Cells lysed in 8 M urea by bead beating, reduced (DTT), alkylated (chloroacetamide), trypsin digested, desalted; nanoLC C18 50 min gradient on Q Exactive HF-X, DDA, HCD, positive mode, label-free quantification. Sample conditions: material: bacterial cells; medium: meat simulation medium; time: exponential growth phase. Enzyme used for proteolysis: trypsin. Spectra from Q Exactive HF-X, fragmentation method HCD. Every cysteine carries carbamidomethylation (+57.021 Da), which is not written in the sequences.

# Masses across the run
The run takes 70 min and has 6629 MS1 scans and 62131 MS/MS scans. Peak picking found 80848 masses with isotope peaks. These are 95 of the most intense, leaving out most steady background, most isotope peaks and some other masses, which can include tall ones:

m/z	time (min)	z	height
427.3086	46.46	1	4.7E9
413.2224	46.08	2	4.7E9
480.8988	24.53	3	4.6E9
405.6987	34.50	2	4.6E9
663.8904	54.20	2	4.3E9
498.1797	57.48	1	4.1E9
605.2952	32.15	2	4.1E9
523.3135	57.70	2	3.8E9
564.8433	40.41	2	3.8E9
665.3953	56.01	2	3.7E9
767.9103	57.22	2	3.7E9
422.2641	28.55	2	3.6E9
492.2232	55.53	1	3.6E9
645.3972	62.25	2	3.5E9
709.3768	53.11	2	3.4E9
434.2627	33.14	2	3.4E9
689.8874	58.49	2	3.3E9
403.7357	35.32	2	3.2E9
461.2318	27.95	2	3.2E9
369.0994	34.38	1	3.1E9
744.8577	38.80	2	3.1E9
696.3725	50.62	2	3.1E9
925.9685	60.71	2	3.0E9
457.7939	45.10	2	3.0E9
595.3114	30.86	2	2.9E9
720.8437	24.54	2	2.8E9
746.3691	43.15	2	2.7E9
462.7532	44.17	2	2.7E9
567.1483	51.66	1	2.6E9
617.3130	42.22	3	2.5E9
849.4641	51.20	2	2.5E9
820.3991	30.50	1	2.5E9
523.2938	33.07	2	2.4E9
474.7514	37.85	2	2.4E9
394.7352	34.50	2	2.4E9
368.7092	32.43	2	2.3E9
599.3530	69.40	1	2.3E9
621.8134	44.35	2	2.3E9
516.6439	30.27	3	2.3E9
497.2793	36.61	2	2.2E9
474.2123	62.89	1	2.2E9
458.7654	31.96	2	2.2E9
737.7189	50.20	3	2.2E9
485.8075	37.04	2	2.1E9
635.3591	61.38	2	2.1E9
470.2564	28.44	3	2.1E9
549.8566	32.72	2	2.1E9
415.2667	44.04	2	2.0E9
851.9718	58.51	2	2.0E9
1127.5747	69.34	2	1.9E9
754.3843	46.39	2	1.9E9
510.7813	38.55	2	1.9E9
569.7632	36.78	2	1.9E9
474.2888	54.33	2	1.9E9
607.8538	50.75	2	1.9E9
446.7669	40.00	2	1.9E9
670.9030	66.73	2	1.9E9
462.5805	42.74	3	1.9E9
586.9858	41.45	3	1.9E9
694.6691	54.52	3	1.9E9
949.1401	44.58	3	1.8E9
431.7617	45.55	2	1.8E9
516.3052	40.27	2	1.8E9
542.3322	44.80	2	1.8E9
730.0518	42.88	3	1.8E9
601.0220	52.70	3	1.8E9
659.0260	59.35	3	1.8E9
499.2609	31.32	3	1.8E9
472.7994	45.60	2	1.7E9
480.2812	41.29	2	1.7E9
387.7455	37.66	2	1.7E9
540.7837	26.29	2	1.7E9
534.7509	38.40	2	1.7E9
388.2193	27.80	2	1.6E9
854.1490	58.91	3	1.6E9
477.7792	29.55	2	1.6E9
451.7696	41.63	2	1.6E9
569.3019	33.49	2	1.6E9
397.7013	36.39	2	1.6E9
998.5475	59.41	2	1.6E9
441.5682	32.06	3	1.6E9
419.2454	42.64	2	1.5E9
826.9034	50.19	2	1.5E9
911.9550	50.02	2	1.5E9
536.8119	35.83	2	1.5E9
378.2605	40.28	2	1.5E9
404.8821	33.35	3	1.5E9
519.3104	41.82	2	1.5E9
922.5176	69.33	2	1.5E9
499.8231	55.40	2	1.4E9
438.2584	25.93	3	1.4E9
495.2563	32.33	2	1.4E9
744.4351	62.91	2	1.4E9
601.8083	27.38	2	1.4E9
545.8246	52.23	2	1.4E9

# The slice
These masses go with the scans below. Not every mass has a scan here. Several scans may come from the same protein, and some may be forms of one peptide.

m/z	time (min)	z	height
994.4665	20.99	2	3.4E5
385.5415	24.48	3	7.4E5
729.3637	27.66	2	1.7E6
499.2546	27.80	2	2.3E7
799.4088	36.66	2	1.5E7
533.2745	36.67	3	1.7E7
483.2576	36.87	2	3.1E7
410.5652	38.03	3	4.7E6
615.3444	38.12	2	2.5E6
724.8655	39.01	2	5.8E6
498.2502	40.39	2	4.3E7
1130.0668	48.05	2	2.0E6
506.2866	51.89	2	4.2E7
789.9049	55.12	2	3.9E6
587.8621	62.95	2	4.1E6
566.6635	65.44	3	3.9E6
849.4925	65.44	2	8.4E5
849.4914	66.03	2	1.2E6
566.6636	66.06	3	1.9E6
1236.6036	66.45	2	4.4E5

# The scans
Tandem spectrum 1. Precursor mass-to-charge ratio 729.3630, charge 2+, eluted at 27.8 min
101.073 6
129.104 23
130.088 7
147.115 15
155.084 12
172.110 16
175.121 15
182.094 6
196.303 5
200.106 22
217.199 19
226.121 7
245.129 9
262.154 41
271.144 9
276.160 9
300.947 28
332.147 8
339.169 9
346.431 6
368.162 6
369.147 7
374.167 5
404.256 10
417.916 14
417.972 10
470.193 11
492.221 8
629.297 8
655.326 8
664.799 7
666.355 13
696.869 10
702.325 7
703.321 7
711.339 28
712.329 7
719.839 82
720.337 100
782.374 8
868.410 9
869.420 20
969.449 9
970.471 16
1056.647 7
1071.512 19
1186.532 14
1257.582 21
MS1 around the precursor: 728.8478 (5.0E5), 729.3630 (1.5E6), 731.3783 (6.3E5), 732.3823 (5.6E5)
Candidate: unidentified

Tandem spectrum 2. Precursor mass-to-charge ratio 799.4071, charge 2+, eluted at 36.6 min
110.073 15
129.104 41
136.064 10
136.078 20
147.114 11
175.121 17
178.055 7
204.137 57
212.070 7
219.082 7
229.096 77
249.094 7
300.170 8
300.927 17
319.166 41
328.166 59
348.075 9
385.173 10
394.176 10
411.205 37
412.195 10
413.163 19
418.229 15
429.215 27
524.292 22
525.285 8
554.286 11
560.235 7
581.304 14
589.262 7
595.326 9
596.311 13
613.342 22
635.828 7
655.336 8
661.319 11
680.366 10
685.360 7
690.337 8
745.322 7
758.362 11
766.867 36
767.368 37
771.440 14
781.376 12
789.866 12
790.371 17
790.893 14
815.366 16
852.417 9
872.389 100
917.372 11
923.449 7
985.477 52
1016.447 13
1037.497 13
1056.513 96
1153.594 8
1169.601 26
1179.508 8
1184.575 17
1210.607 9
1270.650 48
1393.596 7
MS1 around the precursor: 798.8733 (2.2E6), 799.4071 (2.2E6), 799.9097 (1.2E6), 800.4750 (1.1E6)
Candidate: NNVTIAIGCTGGQHR
Certainty: 0.99
Protein: RNase adapter RapZ (rapZ, A0AAW9JZ18)
Labelled peaks:
- y1 +R, 175.121
- y5, 554.286
- y6 +T, 655.336
- y7 +C, 815.366
- y8 +G, 872.389
- y9 +I, 985.477
- y10 +A, 1056.513
- y11 +I, 1169.601
- y12 +T, 1270.650
- y12(2+), 635.828
- y13(2+) +V, 685.360
- b2 +NN, 229.096
- b3 +V, 328.166
- b4 +T, 429.215
- b6 +IA, 613.342
- b2-17, 212.070
- b4-18, 411.205
- b5-18, 524.292
- b6-18, 595.326
- b6-17, 596.311
- a3, 300.170
- prec-17(2+), 790.893
- Imm-H, 110.073
Likely interfering peptide: M(ox)AGHFNAGDVYVDGK [z=2] - y1 147.114, y2 204.137, b2 219.082, y3 319.166, b4 413.163, b5 560.235, y5 581.304, y6 680.366, b7 745.322, y8 852.417, b9 917.372, y10 1037.497, b11 1179.508, y11 1184.575, b13 1393.596

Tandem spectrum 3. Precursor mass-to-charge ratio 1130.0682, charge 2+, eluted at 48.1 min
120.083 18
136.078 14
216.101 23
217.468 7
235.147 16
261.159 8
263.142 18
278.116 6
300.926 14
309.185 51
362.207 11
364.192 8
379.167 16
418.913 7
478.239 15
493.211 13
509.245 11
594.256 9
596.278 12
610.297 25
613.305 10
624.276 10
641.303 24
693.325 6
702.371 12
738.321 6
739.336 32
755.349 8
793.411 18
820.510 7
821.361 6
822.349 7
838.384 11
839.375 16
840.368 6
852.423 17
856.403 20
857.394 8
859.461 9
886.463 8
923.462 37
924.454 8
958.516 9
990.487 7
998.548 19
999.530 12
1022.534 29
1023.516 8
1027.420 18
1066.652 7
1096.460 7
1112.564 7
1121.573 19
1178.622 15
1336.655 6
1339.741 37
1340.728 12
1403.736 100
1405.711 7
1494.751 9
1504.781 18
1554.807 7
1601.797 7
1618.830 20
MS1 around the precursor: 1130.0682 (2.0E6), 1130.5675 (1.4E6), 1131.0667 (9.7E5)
Candidate: YVTNYNTPQGVVALETM(ox)TNK
Certainty: 0.99
Protein: DUF1934 domain-containing protein (RAK27_09505, A0AAW9JUF0)
Labelled peaks:
- y2 +NK, 261.159
- y3 +T, 362.207
- y4 +M(ox), 509.245
- y5 +T, 610.297
- y6 +E, 739.336
- y7 +L, 852.423
- y8 +A, 923.462
- y9 +V, 1022.534
- y11 +GV, 1178.622
- y13 +PQ, 1403.736
- y13(2+), 702.371
- y14 +T, 1504.781
- y15 +N, 1618.830
- b2 +YV, 263.142
- b3 +T, 364.192
- b4 +N, 478.239
- b5 +Y, 641.303
- b6 +N, 755.349
- b7 +T, 856.403
- b12, 1336.655
- y8-64, 859.461
- y13-64, 1339.741
- y15-17, 1601.797
- y18-17(2+), 990.487
- b5-17, 624.276
- b6-17, 738.321
- b7-18, 838.384
- b7-17, 839.375
- a2, 235.147
- a5, 613.305
- int TN, 216.101
- int NY, 278.116
- int TNY, 379.167
- int TNYN, 493.211
- Imm-Y, 136.078

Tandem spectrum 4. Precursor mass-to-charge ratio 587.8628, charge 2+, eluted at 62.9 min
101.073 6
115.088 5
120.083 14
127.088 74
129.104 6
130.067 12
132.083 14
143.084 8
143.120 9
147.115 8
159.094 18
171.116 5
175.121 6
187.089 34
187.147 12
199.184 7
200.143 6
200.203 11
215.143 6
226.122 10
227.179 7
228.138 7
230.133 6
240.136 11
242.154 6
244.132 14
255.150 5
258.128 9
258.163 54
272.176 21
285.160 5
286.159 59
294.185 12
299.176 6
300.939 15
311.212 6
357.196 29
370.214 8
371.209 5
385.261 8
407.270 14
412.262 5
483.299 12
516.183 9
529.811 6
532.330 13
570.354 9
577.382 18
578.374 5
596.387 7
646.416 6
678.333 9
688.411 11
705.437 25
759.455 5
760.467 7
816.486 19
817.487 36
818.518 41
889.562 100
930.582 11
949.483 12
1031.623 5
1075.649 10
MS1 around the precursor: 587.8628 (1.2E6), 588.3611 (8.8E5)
Candidate: VWAIQGLLFK
Certainty: 0.99
Protein: Uncharacterized protein (RAK27_04720, A0AAW9K3X7)
Labelled peaks:
- y1 +K, 147.115
- y2 +F, 294.185
- y3 +L, 407.270
- y5 +GL, 577.382
- y6 +Q, 705.437
- y7 +I, 818.518
- y8 +A, 889.562
- y9 +W, 1075.649
- b2 +VW, 286.159
- b3 +A, 357.196
- y1-18, 129.104
- y6-17, 688.411
- y9-17(2+), 529.811
- a2, 258.163
- int GL-28, 143.120
- int GL, 171.116
- int LL-28, 199.184
- int LL, 227.179
- int WA-28, 230.133
- int IQ, 242.154
- int WA, 258.128
- int IQG, 299.176
- int AIQG, 370.214
- int IQGL, 412.262
- Imm-Q, 101.073
- Imm-F, 120.083
- Imm-W, 159.094

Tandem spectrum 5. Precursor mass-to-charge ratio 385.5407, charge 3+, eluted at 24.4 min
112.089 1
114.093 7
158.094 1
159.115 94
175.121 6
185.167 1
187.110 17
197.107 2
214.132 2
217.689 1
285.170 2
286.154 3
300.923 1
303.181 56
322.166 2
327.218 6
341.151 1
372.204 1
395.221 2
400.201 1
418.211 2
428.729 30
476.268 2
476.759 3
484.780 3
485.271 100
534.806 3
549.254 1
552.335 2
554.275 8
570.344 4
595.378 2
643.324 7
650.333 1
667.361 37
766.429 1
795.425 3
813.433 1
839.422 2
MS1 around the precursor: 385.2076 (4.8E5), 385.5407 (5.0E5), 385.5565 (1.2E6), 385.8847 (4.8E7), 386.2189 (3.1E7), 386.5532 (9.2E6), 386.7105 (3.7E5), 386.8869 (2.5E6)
Candidate: no confident match

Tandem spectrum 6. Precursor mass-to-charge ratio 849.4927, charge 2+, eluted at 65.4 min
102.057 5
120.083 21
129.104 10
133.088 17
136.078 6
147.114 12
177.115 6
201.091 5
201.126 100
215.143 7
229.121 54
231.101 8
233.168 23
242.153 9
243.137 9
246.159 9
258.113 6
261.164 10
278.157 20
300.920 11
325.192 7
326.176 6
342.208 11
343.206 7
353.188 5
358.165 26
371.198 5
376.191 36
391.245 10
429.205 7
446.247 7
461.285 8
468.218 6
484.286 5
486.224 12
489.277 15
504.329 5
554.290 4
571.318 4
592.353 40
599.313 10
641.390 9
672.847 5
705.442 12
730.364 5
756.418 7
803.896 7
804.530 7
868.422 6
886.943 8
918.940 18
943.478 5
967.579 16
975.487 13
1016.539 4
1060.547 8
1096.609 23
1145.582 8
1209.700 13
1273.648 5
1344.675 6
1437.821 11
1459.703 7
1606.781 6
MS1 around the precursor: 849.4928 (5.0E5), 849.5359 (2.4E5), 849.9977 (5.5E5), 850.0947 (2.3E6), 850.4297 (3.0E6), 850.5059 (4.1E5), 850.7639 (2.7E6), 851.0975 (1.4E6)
Candidate: FIDLLEYVLPGYKK
Certainty: 0.99
Protein: RNase adapter RapZ (rapZ, A0AAW9JZ18)
Labelled peaks:
- y1 +K, 147.114
- y5, 592.353
- y6 +L, 705.442
- y8 +YV, 967.579
- y8(2+), 484.286
- y9 +E, 1096.609
- y10 +L, 1209.700
- y12 +DL, 1437.821
- b2 +FI, 261.164
- b3 +D, 376.191
- b4 +L, 489.277
- y1-18, 129.104
- a2, 233.168
- a4, 461.285
- int IDL, 342.208
- int PGYK, 446.247
- Imm-E, 102.057
- Imm-F, 120.083
- Imm-Y, 136.078

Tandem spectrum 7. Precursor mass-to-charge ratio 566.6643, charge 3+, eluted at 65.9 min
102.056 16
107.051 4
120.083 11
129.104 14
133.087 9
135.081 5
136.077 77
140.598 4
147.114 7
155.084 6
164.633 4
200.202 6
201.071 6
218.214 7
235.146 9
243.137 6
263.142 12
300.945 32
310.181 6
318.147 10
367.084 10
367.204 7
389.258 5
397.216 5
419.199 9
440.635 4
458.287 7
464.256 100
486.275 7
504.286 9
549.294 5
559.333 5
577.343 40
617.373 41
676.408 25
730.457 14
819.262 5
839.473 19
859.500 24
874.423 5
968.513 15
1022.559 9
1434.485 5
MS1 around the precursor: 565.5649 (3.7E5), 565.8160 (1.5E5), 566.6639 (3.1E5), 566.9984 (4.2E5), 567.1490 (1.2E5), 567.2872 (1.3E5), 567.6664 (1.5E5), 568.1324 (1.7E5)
Candidate: KFIDLLEYVLPGYK
Certainty: 0.99
Protein: RNase adapter RapZ (rapZ, A0AAW9JZ18)
Labelled peaks:
- y1 +K, 147.114
- y2 +Y, 310.181
- y3 +G, 367.204
- y4 +P, 464.256
- y5 +L, 577.343
- y6 +V, 676.408
- y7 +Y, 839.473
- y8 +E, 968.513
- b3 +KFI, 389.258
- b4 +D, 504.286
- b5 +L, 617.373
- b6 +L, 730.457
- b7 +E, 859.500
- b8 +Y, 1022.559
- y1-18, 129.104
- b4-18, 486.275
- int PG, 155.084
- int YV-28, 235.146
- int LE, 243.137
- int YV, 263.142
- int PGY, 318.147
- Imm-E, 102.056
- Imm-F, 120.083
- Imm-Y, 136.077

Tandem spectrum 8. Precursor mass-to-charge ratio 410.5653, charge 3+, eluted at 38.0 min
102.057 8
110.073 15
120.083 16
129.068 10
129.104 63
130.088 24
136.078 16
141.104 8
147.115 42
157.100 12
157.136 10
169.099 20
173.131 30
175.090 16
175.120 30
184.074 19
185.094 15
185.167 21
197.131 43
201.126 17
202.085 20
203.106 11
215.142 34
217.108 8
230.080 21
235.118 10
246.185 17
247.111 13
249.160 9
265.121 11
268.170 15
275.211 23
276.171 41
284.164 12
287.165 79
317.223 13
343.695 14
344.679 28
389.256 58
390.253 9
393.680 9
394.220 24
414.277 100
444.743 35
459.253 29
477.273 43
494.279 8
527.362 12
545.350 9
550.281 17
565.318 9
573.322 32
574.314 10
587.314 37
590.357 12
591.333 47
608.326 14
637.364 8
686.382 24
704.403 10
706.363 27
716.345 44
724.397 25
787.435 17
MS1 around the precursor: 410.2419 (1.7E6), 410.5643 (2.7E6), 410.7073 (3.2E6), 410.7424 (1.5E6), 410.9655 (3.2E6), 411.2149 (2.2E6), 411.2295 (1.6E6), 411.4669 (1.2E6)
Candidate: EIVTTVQHFR
Certainty: 0.99
Protein: MupG family TIM beta-alpha barrel fold protein (RAK27_10210, A0AAW9JZI7)
Labelled peaks:
- y1 +R, 175.120
- y3 +HF, 459.253
- y4 +Q, 587.314
- y5 +V, 686.382
- y5(2+), 343.695
- y6 +T, 787.435
- y6(2+), 394.220
- y7(2+) +T, 444.743
- y8(2+) +V, 494.279
- a1, 102.057
- a2, 215.142
- Imm-H, 110.073
- Imm-F, 120.083

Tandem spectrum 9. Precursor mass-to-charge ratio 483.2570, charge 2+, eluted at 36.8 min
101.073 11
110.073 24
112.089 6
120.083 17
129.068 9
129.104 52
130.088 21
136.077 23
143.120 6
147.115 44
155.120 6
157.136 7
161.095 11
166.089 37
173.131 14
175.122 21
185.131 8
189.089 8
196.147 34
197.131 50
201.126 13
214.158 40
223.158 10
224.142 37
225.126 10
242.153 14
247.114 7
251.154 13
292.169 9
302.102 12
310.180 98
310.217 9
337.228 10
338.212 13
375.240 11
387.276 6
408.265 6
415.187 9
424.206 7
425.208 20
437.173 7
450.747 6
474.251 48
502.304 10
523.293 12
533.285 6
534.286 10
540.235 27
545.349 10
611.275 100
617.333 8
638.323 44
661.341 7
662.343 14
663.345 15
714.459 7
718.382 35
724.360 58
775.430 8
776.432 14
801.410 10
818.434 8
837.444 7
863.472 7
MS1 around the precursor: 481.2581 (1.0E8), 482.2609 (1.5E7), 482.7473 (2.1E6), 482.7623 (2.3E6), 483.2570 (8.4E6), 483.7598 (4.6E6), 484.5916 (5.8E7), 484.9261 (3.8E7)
Candidate: QLIADDYK
Certainty: 0.99
Protein: RNase adapter RapZ (rapZ, A0AAW9JZ18)
Labelled peaks:
- y1 +K, 147.115
- y2 +Y, 310.180
- y3 +D, 425.208
- y4 +D, 540.235
- y5 +A, 611.275
- y6 +I, 724.360
- y7 +L, 837.444
- b2 +QL, 242.153
- y1-18, 129.104
- y1-17, 130.088
- y2-18, 292.169
- b2-18, 224.142
- b2-17, 225.126
- b3-18, 337.228
- b3-17, 338.212
- b4-18, 408.265
- b5-18, 523.293
- b6-18, 638.323
- a1, 101.073
- a2, 214.158
- prec-18(2+), 474.251
- int IA-28, 157.136
- int IA, 185.131
- int ADD, 302.102
- int IADD, 415.187
- Imm-Y, 136.077

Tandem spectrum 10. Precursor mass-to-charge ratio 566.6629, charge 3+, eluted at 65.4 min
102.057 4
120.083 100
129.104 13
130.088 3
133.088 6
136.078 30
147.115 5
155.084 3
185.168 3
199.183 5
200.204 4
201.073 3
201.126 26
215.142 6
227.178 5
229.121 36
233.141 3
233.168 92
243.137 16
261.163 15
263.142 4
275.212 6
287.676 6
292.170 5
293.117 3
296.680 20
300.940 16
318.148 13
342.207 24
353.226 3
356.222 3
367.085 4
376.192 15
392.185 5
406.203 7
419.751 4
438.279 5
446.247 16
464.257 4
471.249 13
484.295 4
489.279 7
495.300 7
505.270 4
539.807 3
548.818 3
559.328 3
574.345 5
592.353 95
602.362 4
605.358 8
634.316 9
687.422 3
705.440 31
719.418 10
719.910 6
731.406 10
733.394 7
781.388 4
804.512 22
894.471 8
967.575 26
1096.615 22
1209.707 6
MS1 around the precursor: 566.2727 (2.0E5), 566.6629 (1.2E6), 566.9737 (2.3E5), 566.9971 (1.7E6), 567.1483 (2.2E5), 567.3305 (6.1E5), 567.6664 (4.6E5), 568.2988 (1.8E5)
Same neutral mass as scan 6, at another charge and at about the same time. Shared peaks include that scan's b4, y1, y5, y6, y8, y8(2+), y9 and y10.
Candidate: FIDLLEYVLPGYKK
Certainty: 0.99
Protein: RNase adapter RapZ (rapZ, A0AAW9JZ18)
Labelled peaks:
- y1 +K, 147.115
- y2 +K, 275.212
- y3 +Y, 438.279
- y4 +G, 495.300
- y5 +P, 592.353
- y5(2+), 296.680
- y6 +L, 705.440
- y6(2+), 353.226
- y7 +V, 804.512
- y8 +Y, 967.575
- y8(2+), 484.295
- y9 +E, 1096.615
- y9(2+), 548.818
- y10 +L, 1209.707
- y10(2+), 605.358
- y12(2+) +DL, 719.418
- b2 +FI, 261.163
- b3 +D, 376.192
- b4 +L, 489.279
- b5 +L, 602.362
- b6 +E, 731.406
- b7 +Y, 894.471
- y1-18, 129.104
- y1-17, 130.088
- y9-18(2+), 539.807
- a2, 233.168
- int PG, 155.084
- int LL-28, 199.183
- int ID-28, 201.126
- int LE-28, 215.142
- int LL, 227.178
- int ID, 229.121
- int LE, 243.137
- int YV, 263.142
- int YK, 292.170
- int EY, 293.117
- int PGY, 318.148
- int IDL, 342.207
- int LLE, 356.222
- int EYV, 392.185
- int LEY, 406.203
- int PGYK, 446.247
- int DLLE, 471.249
- int LEYV, 505.270
- Imm-E, 102.057
- Imm-F, 120.083
- Imm-Y, 136.078

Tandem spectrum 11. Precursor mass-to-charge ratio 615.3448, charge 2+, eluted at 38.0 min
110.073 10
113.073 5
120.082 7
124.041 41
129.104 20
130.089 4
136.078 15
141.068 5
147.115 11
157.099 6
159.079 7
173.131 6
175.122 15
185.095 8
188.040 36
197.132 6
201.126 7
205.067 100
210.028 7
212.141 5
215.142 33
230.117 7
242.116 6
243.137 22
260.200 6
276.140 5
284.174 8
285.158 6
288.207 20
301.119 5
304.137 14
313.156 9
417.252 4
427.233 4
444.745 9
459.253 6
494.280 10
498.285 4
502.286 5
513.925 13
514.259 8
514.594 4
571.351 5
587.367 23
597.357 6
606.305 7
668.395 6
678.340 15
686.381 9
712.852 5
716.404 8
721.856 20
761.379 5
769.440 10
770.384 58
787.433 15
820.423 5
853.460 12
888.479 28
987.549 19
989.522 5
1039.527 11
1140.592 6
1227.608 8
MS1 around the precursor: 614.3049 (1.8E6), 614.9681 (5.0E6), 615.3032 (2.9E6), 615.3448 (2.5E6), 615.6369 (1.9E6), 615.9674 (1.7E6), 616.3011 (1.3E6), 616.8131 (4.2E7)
The same neutral mass as scan 8, in a different charge state and at about the same time. The peaks in common include scan 8's y1, y3, y5, y6, y7(2+) and y8(2+).
Candidate: EIVTTVQHFR
Certainty: 0.99
Protein: MupG family TIM beta-alpha barrel fold protein (RAK27_10210, A0AAW9JZI7)
Labelled peaks:
- y1 +R, 175.122
- y3 +HF, 459.253
- y5 +VQ, 686.381
- y6 +T, 787.433
- y7 +T, 888.479
- y7(2+), 444.745
- y8 +V, 987.549
- y8(2+), 494.280
- b2 +EI, 243.137
- a2, 215.142
- Imm-H, 110.073
- Imm-F, 120.082
Likely interfering peptide: GM(ox)VPSGASTGEHEAVELR [z=3] - b2 205.067, y2 288.207, b3 304.137, y3 417.252, y6 716.404, y7 853.460, y9 1039.527, y11 1227.608

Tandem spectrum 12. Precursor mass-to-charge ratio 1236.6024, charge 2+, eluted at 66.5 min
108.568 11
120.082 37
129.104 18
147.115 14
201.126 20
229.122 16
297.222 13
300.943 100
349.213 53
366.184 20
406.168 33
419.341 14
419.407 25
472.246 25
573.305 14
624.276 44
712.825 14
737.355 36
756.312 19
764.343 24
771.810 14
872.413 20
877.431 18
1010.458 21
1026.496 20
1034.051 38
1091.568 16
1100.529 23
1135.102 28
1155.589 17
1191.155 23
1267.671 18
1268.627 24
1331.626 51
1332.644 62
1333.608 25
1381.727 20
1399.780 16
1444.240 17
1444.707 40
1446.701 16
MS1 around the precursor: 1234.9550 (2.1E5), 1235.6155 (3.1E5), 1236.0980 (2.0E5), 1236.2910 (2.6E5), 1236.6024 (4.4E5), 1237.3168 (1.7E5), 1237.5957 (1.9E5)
Candidate: AFFEEIMSAIGTM(ox)DNTSFITTK picked at isotope +2
Certainty: 0.90
Protein: RNase adapter RapZ (rapZ, A0AAW9JZ18)
Labelled peaks:
- y1 +K, 147.115
- y3 +TT, 349.213
- y9, 1026.496
- y12 +GTM(ox), 1331.626
- y13 +I, 1444.707
- b3 +AFF, 366.184
- b5 +EE, 624.276
- b6 +I, 737.355
- y1-18, 129.104
- Imm-F, 120.082

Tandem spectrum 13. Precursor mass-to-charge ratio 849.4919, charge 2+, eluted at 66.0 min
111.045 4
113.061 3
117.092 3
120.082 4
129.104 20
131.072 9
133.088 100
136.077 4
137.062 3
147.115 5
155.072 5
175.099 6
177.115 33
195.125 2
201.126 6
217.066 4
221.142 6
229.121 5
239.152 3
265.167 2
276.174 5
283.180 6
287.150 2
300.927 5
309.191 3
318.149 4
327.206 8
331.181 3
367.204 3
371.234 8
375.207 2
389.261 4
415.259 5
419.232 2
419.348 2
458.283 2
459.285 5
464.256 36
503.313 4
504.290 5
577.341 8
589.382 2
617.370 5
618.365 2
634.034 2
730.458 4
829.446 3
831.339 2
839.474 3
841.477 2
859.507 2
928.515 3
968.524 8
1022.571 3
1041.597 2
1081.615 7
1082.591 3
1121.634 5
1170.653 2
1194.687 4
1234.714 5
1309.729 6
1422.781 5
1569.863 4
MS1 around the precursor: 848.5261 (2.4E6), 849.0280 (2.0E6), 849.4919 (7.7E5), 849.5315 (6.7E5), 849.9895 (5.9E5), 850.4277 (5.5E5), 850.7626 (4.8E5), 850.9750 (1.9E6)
Same neutral mass as scan 7, in a different charge state and at about the same time. The peaks in common include scan 7's b7, b8, y1, y3, y4, y5, y7 and y8.
Candidate: KFIDLLEYVLPGYK
Certainty: 0.99
Protein: RNase adapter RapZ (rapZ, A0AAW9JZ18)
Labelled peaks:
- y1 +K, 147.115
- y3 +GY, 367.204
- y4 +P, 464.256
- y5 +L, 577.341
- y7 +YV, 839.474
- y8 +E, 968.524
- y9 +L, 1081.615
- y10 +L, 1194.687
- y11 +D, 1309.729
- y12 +I, 1422.781
- y13 +F, 1569.863
- b2 +KF, 276.174
- b3 +I, 389.261
- b4 +D, 504.290
- b5 +L, 617.370
- b6 +L, 730.458
- b7 +E, 859.507
- b8 +Y, 1022.571
- b9 +V, 1121.634
- b10 +L, 1234.714
- y1-18, 129.104
- b7-18, 841.477
- a5, 589.382
- int PGY, 318.149
- Imm-F, 120.082
- Imm-Y, 136.077

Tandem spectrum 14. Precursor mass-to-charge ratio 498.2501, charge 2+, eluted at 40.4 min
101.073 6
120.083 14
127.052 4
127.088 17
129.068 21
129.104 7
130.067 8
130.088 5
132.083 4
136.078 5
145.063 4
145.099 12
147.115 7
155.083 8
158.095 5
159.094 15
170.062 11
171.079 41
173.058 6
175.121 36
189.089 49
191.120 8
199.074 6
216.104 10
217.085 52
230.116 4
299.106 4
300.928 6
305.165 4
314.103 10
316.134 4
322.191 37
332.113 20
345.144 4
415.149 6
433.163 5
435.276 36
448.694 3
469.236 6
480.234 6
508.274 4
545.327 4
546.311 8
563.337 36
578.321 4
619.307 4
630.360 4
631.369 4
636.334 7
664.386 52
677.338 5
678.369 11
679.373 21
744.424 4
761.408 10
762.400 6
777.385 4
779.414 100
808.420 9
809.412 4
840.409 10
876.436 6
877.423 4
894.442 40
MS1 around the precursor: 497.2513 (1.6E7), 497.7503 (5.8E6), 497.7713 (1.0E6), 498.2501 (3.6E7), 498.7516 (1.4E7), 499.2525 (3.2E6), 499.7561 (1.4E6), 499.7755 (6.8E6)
Candidate: TDDTQLFR
Certainty: 0.99
Protein: RNase adapter RapZ (rapZ, A0AAW9JZ18)
Labelled peaks:
- y1 +R, 175.121
- y2 +F, 322.191
- y3 +L, 435.276
- y4 +Q, 563.337
- y5 +T, 664.386
- y6 +D, 779.414
- y7 +D, 894.442
- b2 +TD, 217.085
- b3 +D, 332.113
- b4 +T, 433.163
- y1-17, 158.095
- y2-17, 305.165
- y4-18, 545.327
- y4-17, 546.311
- y6-18, 761.408
- y7-18, 876.436
- y7-17, 877.423
- b2-18, 199.074
- b3-18, 314.103
- b4-18, 415.149
- a2, 189.089
- int TQ, 230.116
- int DTQ, 345.144
- Imm-Q, 101.073
- Imm-F, 120.083

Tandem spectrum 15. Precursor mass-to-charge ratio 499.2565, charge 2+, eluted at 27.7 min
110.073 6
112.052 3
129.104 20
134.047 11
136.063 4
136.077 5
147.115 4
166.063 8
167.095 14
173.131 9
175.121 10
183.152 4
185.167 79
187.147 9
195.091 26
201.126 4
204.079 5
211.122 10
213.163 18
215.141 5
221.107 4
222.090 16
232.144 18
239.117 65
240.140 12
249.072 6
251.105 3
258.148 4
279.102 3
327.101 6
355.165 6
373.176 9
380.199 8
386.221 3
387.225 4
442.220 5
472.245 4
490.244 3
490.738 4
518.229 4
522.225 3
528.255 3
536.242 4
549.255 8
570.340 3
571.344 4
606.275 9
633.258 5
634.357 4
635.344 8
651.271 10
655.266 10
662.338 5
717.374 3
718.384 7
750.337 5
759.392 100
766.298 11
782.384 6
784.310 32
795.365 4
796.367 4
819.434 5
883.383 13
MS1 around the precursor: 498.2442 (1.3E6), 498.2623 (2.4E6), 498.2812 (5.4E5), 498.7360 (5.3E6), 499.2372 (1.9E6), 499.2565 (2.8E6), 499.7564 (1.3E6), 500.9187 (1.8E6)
Candidate: THPLAMDGR
Certainty: 0.99
Protein: RNase adapter RapZ (rapZ, A0AAW9JZ18)
Labelled peaks:
- y1 +R, 175.121
- y2 +G, 232.144
- y5 +AMD, 549.255
- y6 +L, 662.338
- y7 +P, 759.392
- y7(2+), 380.199
- b2 +TH, 239.117
- b2-18, 221.107
- a2, 211.122
- prec-18(2+), 490.244
- prec-17(2+), 490.738
- int PLAMD, 528.255
- Imm-H, 110.073

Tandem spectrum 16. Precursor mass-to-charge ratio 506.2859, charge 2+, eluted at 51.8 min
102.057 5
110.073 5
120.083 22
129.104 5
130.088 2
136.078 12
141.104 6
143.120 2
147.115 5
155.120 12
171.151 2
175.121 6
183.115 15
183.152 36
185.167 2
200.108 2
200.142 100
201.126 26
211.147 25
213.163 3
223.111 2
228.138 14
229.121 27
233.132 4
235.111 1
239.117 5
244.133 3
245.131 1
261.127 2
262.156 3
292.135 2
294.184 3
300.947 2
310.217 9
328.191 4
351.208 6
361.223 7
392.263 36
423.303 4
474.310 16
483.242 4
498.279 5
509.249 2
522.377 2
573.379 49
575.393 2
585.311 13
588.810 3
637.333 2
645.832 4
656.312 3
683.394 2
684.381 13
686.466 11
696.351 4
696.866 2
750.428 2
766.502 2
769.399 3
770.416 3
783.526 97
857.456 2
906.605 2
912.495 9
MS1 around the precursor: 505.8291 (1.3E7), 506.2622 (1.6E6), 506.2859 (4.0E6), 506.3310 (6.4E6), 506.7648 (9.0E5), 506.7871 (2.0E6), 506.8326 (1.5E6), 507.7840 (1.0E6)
Candidate: VEVVSFGFK
Certainty: 0.99
Protein: RNase adapter RapZ (rapZ, A0AAW9JZ18)
Labelled peaks:
- y1 +K, 147.115
- y2 +F, 294.184
- y3 +G, 351.208
- y4 +F, 498.279
- y5 +S, 585.311
- y6 +V, 684.381
- y8 +EV, 912.495
- b2 +VE, 229.121
- b3 +V, 328.191
- y1-18, 129.104
- y1-17, 130.088
- a2, 201.126
- Imm-E, 102.057
- Imm-F, 120.083
Likely interfering peptide: NIPIVLVSR [z=2] - y1 175.121, b2 228.138, y2 262.156, y3 361.223, y4 474.310, y5 573.379, y6 686.466

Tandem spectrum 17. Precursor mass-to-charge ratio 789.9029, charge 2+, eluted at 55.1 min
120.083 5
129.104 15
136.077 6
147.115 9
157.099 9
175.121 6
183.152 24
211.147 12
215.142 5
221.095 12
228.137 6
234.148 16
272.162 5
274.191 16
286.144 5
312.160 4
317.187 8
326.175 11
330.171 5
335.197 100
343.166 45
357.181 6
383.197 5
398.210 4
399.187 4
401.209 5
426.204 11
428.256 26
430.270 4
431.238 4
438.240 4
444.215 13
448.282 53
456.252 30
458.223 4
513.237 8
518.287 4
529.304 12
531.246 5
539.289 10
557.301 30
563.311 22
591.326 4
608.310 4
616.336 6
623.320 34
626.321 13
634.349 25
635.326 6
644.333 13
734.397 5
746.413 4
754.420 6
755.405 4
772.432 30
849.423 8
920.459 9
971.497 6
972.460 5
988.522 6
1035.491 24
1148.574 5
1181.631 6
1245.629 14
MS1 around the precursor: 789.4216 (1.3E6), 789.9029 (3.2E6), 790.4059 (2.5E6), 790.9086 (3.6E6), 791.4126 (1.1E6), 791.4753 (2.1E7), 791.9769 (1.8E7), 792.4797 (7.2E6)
Candidate: YGLPIDADVVM(ox)DVR
Certainty: 0.99
Protein: RNase adapter RapZ (rapZ, A0AAW9JZ18)
Labelled peaks:
- y1 +R, 175.121
- y2 +V, 274.191
- y5 +VM(ox)D, 635.326
- y6 +V, 734.397
- y7 +D, 849.423
- y8 +A, 920.459
- y9 +D, 1035.491
- y10 +I, 1148.574
- y11 +P, 1245.629
- y11(2+), 623.320
- b2 +YG, 221.095
- b4 +LP, 431.238
- y9-64, 971.497
- y11-64, 1181.631
- Imm-Y, 136.077

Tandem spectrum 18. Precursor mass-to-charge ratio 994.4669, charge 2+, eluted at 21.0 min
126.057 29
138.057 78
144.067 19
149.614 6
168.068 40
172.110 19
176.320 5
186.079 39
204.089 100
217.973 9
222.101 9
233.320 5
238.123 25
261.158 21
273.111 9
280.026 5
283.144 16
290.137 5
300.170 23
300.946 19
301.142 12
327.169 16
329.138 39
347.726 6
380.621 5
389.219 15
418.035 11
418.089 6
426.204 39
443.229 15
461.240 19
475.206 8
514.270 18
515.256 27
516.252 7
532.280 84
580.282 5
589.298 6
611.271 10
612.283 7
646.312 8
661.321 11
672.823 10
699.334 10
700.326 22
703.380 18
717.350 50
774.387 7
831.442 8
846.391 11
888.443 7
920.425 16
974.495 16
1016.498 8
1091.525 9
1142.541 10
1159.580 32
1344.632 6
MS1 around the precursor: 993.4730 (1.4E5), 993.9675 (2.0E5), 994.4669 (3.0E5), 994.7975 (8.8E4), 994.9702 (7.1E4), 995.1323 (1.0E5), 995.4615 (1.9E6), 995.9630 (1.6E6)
Candidate: unknown

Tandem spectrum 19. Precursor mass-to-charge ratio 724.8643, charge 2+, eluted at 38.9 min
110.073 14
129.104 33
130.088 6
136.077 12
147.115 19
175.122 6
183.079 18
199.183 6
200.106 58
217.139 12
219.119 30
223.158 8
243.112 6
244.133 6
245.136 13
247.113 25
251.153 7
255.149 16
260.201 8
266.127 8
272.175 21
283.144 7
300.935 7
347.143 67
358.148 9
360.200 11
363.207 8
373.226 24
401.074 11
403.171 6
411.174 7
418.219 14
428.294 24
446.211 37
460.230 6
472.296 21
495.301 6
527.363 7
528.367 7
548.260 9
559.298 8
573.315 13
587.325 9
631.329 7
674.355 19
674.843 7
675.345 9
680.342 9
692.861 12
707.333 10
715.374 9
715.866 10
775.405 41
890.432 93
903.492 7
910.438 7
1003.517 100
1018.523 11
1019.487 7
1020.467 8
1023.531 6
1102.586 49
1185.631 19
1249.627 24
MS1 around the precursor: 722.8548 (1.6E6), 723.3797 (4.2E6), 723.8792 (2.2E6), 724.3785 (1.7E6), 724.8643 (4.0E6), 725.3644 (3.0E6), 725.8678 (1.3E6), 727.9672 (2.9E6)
Candidate: AQM(ox)VIDTSDVTPR
Certainty: 0.99
Protein: RNase adapter RapZ (rapZ, A0AAW9JZ18)
Labelled peaks:
- y1 +R, 175.122
- y2 +P, 272.175
- y3 +T, 373.226
- y4 +V, 472.296
- y5 +D, 587.325
- y6 +S, 674.355
- y7 +T, 775.405
- y8 +D, 890.432
- y9 +I, 1003.517
- y10 +V, 1102.586
- y11 +M(ox), 1249.627
- b2 +AQ, 200.106
- b3 +M(ox), 347.143
- b4 +V, 446.211
- b5 +I, 559.298
- y2-17, 255.149
- y11-64, 1185.631
- y12-18(2+), 680.342
- b2-17, 183.079
- b3-64, 283.144
- b5-64, 495.301
- a4, 418.219
- prec-18(2+), 715.866
- int M(ox)V-28, 219.119
- int M(ox)V, 247.113
- int M(ox)VI, 360.200

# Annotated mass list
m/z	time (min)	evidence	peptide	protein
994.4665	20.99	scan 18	unknown	-
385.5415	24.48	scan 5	unknown	-
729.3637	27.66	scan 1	unknown	-
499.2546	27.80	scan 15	THPLAMDGR	rapZ
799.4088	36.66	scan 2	NNVTIAIGCTGGQHR	rapZ
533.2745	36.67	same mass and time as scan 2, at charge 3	NNVTIAIGCTGGQHR	rapZ
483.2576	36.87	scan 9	QLIADDYK	rapZ
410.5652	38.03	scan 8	EIVTTVQHFR	MupG family TIM beta-alpha barrel fold protein (A0AAW9JZI7)
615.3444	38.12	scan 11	EIVTTVQHFR	MupG family TIM beta-alpha barrel fold protein (A0AAW9JZI7)
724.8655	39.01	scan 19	AQM(ox)VIDTSDVTPR	rapZ
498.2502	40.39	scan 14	TDDTQLFR	rapZ
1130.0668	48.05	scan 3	YVTNYNTPQGVVALETM(ox)TNK	DUF1934 domain-containing protein (A0AAW9JUF0)
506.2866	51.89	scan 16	VEVVSFGFK	rapZ
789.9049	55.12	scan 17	YGLPIDADVVM(ox)DVR	rapZ
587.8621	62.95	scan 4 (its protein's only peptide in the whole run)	VWAIQGLLFK	Uncharacterized protein (A0AAW9K3X7) (rests on one peptide)
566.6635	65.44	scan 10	FIDLLEYVLPGYKK	rapZ
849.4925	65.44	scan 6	FIDLLEYVLPGYKK	rapZ
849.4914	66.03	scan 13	KFIDLLEYVLPGYK	rapZ
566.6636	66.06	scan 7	KFIDLLEYVLPGYK	rapZ
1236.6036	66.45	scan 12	AFFEEIMSAIGTM(ox)DNTSFITTK picked at isotope +2	rapZ

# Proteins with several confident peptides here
- Scans 2, 6, 7, 9, 10, 12, 13, 14, 15, 16, 17 and 19: 10 peptides of RNase adapter RapZ (rapZ, A0AAW9JZ18). These scans cover residues 67-88, 109-117, 136-148, 160-190, 227-241, 245-259 and 270-277 of its 295 residues.